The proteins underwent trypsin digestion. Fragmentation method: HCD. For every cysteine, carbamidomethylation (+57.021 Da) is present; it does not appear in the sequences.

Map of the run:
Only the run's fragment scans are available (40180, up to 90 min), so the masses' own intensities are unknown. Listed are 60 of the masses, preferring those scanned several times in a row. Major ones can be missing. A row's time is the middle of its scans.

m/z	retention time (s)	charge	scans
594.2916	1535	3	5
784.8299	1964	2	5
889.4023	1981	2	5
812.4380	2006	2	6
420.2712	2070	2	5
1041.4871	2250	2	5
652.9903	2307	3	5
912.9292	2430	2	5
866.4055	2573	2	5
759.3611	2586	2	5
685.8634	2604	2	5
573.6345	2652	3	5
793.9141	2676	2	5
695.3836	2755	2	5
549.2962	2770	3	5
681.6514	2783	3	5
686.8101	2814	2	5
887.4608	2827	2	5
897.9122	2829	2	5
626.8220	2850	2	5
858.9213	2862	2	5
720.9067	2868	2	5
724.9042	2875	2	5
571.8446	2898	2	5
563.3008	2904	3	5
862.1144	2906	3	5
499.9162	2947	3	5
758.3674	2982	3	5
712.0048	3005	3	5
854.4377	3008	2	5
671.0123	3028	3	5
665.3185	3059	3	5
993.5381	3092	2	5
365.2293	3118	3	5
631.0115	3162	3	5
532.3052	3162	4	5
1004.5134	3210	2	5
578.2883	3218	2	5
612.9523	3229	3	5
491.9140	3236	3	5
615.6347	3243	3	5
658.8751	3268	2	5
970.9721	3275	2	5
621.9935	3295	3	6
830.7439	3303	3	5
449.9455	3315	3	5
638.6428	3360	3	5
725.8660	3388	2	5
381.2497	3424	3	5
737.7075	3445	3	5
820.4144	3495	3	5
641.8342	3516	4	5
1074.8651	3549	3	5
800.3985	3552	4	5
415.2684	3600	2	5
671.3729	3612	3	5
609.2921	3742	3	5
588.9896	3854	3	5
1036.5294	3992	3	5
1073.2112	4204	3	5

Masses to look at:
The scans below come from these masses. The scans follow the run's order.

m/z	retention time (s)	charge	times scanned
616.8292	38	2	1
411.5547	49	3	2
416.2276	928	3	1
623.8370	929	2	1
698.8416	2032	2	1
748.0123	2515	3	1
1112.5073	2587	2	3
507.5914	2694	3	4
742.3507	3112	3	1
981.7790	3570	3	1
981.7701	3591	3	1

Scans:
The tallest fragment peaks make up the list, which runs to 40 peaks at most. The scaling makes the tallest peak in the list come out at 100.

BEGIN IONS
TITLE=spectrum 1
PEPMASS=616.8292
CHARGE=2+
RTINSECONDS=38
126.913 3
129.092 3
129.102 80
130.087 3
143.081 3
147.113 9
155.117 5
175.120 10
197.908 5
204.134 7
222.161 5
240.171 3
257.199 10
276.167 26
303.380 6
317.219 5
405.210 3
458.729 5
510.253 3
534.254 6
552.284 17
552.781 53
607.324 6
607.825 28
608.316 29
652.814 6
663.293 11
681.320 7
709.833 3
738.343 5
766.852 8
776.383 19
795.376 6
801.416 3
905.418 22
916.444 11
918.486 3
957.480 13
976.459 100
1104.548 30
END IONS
Peak labels: 175.120 y1+ | 276.167 y2+ | 405.210 y3+ | 534.254 y4+ | 663.293 y5+ | 776.383 y6+ | 905.418 y7+ | 976.459 y8+ | 1104.548 y9+ | 552.781 y9++ | 257.199 b2+ | 957.480 b8+ | 240.171 b2-NH3+ | 607.825 precursor-H2O++ | 608.316 precursor-NH3++
Sequence: KKAELEEETR (confident, 99%)

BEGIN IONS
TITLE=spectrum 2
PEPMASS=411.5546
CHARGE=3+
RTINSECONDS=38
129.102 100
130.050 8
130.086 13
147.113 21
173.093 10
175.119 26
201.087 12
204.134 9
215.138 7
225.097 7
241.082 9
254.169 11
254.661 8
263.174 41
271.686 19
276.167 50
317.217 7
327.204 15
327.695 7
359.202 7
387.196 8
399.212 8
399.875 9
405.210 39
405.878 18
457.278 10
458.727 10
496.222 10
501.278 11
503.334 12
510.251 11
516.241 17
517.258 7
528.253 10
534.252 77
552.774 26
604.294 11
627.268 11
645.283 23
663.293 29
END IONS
The same neutral mass as scan 1, in a different charge state and at about the same time. Shared peaks include that scan's y1+, y2+, y3+, y4+ and y5+.
Peak labels: 175.119 y1+ | 276.167 y2+ | 405.210 y3+ | 534.252 y4+ | 663.293 y5+ | 129.102 b2++ | 457.278 b4+ | 387.196 y3-H2O+ | 516.241 y4-H2O+ | 645.283 y5-H2O+ | 405.878 precursor-NH3+++ | 173.093 internal-AE-CO | 201.087 internal-AE
Sequence: KKAELEEETR (confident, 99%)

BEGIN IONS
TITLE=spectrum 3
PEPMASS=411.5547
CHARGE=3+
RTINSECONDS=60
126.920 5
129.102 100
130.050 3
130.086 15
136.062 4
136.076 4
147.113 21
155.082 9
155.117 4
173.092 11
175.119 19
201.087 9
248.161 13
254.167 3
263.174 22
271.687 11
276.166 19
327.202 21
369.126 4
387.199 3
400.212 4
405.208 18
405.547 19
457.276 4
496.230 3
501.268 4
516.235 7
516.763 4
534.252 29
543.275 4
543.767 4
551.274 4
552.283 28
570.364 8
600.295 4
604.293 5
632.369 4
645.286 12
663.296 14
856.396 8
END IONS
Same precursor as scan 2 and at about the same time. Shared peaks include that scan's b2++, b4+, y1+, y2+, y3+, y4+ and y5+.
Peak labels: 175.119 y1+ | 276.166 y2+ | 405.208 y3+ | 534.252 y4+ | 663.296 y5+ | 129.102 b2++ | 457.276 b4+ | 570.364 b5+ | 387.199 y3-H2O+ | 516.235 y4-H2O+ | 645.286 y5-H2O+ | 405.547 precursor-H2O+++ | 173.092 internal-AE-CO | 201.087 internal-AE
Sequence: KKAELEEETR (confident, 99%)

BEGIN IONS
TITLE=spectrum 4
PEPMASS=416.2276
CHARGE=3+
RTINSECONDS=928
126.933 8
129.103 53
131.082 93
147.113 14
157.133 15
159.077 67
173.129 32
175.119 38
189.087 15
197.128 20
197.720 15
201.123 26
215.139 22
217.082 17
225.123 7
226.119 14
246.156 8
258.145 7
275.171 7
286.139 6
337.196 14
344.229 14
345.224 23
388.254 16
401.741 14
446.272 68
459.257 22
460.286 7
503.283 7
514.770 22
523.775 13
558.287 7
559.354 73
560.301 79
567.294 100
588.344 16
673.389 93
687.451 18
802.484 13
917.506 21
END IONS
Peak labels: 175.119 y1+ | 246.156 y2+ | 345.224 y3+ | 446.272 y4+ | 559.354 y5+ | 687.451 y6+ | 344.229 y6++ | 802.484 y7+ | 401.741 y7++ | 917.506 y8+ | 459.257 y8++ | 523.775 y9++ | 567.294 y10++ | 201.123 b2+ | 514.770 y9-H2O++ | 558.287 y10-H2O++ | 173.129 a2+ | 189.087 internal-SE-CO | 197.128 internal-LT-H2O | 215.139 internal-LT | 217.082 internal-SE
Sequence: LSEDDKLTVAR (confident, 99%)

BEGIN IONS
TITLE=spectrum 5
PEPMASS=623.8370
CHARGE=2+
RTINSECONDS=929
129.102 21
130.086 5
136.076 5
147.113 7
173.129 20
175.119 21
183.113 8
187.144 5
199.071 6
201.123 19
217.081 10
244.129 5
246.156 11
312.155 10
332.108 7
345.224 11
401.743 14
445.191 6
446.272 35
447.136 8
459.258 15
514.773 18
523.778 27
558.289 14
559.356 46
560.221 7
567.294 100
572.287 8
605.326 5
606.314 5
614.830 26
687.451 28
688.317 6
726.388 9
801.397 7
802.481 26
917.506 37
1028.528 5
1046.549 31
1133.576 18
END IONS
Same neutral mass as scan 4, at another charge and at about the same time. Shared peaks include that scan's y5+, y6+, y7+, y7++, y8+, y8++, y9++ and y10++.
Peak labels: 175.119 y1+ | 246.156 y2+ | 345.224 y3+ | 446.272 y4+ | 559.356 y5+ | 687.451 y6+ | 802.481 y7+ | 401.743 y7++ | 917.506 y8+ | 459.258 y8++ | 1046.549 y9+ | 523.778 y9++ | 1133.576 y10+ | 567.294 y10++ | 201.123 b2+ | 445.191 b4+ | 560.221 b5+ | 688.317 b6+ | 801.397 b7+ | 1028.528 y9-H2O+ | 514.773 y9-H2O++ | 558.289 y10-H2O++ | 183.113 b2-H2O+ | 312.155 b3-H2O+ | 173.129 a2+ | 614.830 precursor-H2O++ | 199.071 internal-SE-H2O | 217.081 internal-SE | 244.129 internal-DK | 332.108 internal-SED | 447.136 internal-SEDD
Sequence: LSEDDKLTVAR (confident, 99%)

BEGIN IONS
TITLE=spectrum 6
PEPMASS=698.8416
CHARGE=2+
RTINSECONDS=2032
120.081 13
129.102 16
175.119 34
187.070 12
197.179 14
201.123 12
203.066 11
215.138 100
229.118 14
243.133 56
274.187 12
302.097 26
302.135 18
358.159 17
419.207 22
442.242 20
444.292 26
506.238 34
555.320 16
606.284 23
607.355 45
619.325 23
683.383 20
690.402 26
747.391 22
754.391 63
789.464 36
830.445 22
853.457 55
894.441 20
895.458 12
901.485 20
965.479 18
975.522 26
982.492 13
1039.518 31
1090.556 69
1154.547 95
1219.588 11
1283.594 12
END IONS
Peak labels: 175.119 y1+ | 274.187 y2+ | 444.292 y4+ | 607.355 y5+ | 754.391 y6+ | 853.457 y7+ | 982.492 y8+ | 1039.518 y9+ | 1154.547 y10+ | 1283.594 y11+ | 243.133 b2+ | 358.159 b3+ | 789.464 y7-CH4SO+ | 965.479 y8-NH3+ | 975.522 y9-CH4SO+ | 1090.556 y10-CH4SO+ | 1219.588 y11-CH4SO+ | 215.138 a2+ | 187.070 internal-GE | 201.123 internal-EV-CO | 229.118 internal-EV | 302.097 internal-EDG
Sequence: LEDGEVM[Oxidation]YGLVR (confident, 99%)

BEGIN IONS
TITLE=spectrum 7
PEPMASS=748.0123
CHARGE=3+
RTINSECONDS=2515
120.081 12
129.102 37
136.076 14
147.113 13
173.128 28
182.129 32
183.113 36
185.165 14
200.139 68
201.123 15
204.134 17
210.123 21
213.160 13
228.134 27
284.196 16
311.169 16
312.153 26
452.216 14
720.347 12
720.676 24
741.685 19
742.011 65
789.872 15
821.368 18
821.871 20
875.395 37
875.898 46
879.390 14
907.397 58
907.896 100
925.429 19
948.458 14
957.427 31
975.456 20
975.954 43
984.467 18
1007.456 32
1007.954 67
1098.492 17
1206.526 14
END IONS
Peak labels: 147.113 y1+ | 204.134 y2+ | 452.216 y4+ | 821.871 y14++ | 879.390 y15++ | 907.896 y16++ | 957.427 y17++ | 1007.954 y18++ | 228.134 b2+ | 129.102 y1-H2O+ | 789.872 y14-CH4SO++ | 875.898 y16-CH4SO++ | 925.429 y17-CH4SO++ | 975.954 y18-CH4SO++ | 210.123 b2-H2O+ | 311.169 b3-H2O+ | 312.153 b3-NH3+ | 200.139 a2+ | 742.011 precursor-H2O+++ | 173.128 internal-VT-CO | 183.113 internal-VT-H2O | 201.123 internal-VT | 120.081 imm(F)
Sequence: QVTVGDCN[Deamidated]TERPGFLDM[Oxidation]TGK (likely, 75%)

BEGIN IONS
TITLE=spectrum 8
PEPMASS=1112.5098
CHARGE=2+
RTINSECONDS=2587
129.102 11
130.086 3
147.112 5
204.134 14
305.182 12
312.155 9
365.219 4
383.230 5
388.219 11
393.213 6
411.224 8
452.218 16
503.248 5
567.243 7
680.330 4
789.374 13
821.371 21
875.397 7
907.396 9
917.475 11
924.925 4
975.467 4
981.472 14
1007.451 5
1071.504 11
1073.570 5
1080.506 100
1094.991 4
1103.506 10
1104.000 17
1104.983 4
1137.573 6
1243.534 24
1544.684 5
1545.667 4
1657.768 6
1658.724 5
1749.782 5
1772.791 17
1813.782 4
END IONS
Peak labels: 147.112 y1+ | 204.134 y2+ | 305.182 y3+ | 452.218 y4+ | 567.243 y5+ | 680.330 y6+ | 981.472 y9+ | 1137.573 y10+ | 821.371 y14++ | 1813.782 y16+ | 907.396 y16++ | 1007.451 y18++ | 312.155 b3+ | 411.224 b4+ | 1243.534 b11+ | 1544.684 b14+ | 1657.768 b15+ | 1772.791 b16+ | 129.102 y1-H2O+ | 130.086 y1-NH3+ | 388.219 y4-CH4SO+ | 503.248 y5-CH4SO+ | 917.475 y9-CH4SO+ | 1073.570 y10-CH4SO+ | 789.374 y14-CH4SO++ | 1749.782 y16-CH4SO+ | 875.397 y16-CH4SO++ | 393.213 b4-H2O+ | 383.230 a4+ | 1080.506 precursor-CH4SO++ | 1103.506 precursor-H2O++ | 1104.000 precursor-NH3++
Sequence: [Gln->pyro-Glu]-QVTVGDCNTERPGFLDM[Oxidation]TGK (confident, 99%)

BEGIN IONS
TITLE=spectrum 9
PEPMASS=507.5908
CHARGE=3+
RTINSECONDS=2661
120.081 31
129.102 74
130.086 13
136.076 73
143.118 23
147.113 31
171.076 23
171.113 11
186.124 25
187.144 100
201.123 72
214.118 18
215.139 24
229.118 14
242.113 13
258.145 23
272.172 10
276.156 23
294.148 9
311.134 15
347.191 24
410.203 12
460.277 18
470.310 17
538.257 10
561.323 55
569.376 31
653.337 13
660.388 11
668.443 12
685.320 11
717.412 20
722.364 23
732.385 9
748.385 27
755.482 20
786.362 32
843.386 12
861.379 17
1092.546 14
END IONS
Peak labels: 147.113 y1+ | 276.156 y2+ | 347.191 y3+ | 460.277 y4+ | 561.323 y5+ | 660.388 y6+ | 717.412 y7+ | 861.379 b7+ | 129.102 y1-H2O+ | 130.086 y1-NH3+ | 258.145 y2-H2O+ | 136.076 imm(Y)
Sequence: YKYADYGVTLAEK (confident, 99%)

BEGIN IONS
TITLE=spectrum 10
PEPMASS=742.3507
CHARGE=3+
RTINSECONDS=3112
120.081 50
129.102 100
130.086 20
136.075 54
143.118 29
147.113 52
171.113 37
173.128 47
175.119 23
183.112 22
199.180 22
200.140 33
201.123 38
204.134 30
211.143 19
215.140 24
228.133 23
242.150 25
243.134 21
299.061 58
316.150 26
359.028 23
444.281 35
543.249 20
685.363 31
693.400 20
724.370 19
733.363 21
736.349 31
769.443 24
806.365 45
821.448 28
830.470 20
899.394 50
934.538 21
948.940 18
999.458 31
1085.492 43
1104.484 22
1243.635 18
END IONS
Peak labels: 147.113 y1+ | 204.134 y2+ | 733.363 y13++ | 899.394 y16++ | 948.940 y17++ | 999.458 y18++ | 228.133 b2+ | 1104.484 b10+ | 129.102 y1-H2O+ | 130.086 y1-NH3+ | 200.140 a2+ | 736.349 precursor-H2O+++ | 120.081 imm(F)
Sequence: QVTVGDCNTERPGFLDMTGK (probable, 90%)

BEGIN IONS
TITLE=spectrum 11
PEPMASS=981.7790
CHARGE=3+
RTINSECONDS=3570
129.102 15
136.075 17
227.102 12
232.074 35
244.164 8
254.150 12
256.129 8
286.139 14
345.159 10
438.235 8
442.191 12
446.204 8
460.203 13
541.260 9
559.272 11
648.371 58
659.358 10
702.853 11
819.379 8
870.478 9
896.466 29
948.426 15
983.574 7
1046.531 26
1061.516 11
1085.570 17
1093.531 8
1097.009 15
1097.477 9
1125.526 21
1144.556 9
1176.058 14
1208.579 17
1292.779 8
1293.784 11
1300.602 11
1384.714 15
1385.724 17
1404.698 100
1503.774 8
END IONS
Peak labels: 438.235 y4+ | 648.371 y6+ | 1046.531 y9+ | 1097.009 y20++ | 1125.526 y21++ | 1176.058 y22++ | 232.074 b2+ | 345.159 b3+ | 446.204 b4+ | 129.102 y1-H2O+ | 256.129 internal-TGP
Sequence: ACLTM[Oxidation]TGPDVETGSEM[Oxidation]GKPWDPLGFSK (probable, 90%)

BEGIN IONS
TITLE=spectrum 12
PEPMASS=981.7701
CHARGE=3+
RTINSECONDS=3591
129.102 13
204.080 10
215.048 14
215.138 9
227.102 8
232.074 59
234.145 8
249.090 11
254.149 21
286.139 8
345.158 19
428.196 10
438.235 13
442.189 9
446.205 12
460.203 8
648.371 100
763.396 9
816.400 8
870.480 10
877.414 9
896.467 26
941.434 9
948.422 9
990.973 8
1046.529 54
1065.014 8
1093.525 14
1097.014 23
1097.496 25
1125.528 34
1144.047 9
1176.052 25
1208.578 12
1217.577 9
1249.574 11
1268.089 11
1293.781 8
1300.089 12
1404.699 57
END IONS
The same precursor as scan 11 and at about the same time. Recurring here: scan 11's b3+, b4+, y4+, y6+, y9+, y20++, y21++ and y22++.
Peak labels: 234.145 y2+ | 438.235 y4+ | 648.371 y6+ | 763.396 y7+ | 1046.529 y9+ | 941.434 y17++ | 990.973 y18++ | 1097.014 y20++ | 1125.528 y21++ | 1176.052 y22++ | 1249.574 y23++ | 1300.089 y24++ | 232.074 b2+ | 345.158 b3+ | 446.205 b4+ | 129.102 y1-H2O+ | 1065.014 y20-CH4SO++ | 1093.525 y21-CH4SO++ | 1144.047 y22-CH4SO++ | 1268.089 y24-CH4SO++ | 428.196 b4-H2O+ | 204.080 a2+ | 215.138 internal-LT | 249.090 internal-TM[Oxidation]
Sequence: ACLTM[Oxidation]TGPDVETGSEM[Oxidation]GKPWDPLGFSK (probable, 90%)

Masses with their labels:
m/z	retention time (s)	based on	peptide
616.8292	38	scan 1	KKAELEEETR
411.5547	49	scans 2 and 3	KKAELEEETR
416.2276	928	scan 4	LSEDDKLTVAR
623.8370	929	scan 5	LSEDDKLTVAR
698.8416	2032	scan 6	LEDGEVM[Oxidation]YGLVR
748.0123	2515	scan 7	QVTVGDCN[Deamidated]TERPGFLDM[Oxidation]TGK (uncertain)
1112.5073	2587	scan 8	[Gln->pyro-Glu]-QVTVGDCNTERPGFLDM[Oxidation]TGK
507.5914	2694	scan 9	YKYADYGVTLAEK
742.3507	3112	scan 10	QVTVGDCNTERPGFLDMTGK
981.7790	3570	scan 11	ACLTM[Oxidation]TGPDVETGSEM[Oxidation]GKPWDPLGFSK
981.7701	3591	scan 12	ACLTM[Oxidation]TGPDVETGSEM[Oxidation]GKPWDPLGFSK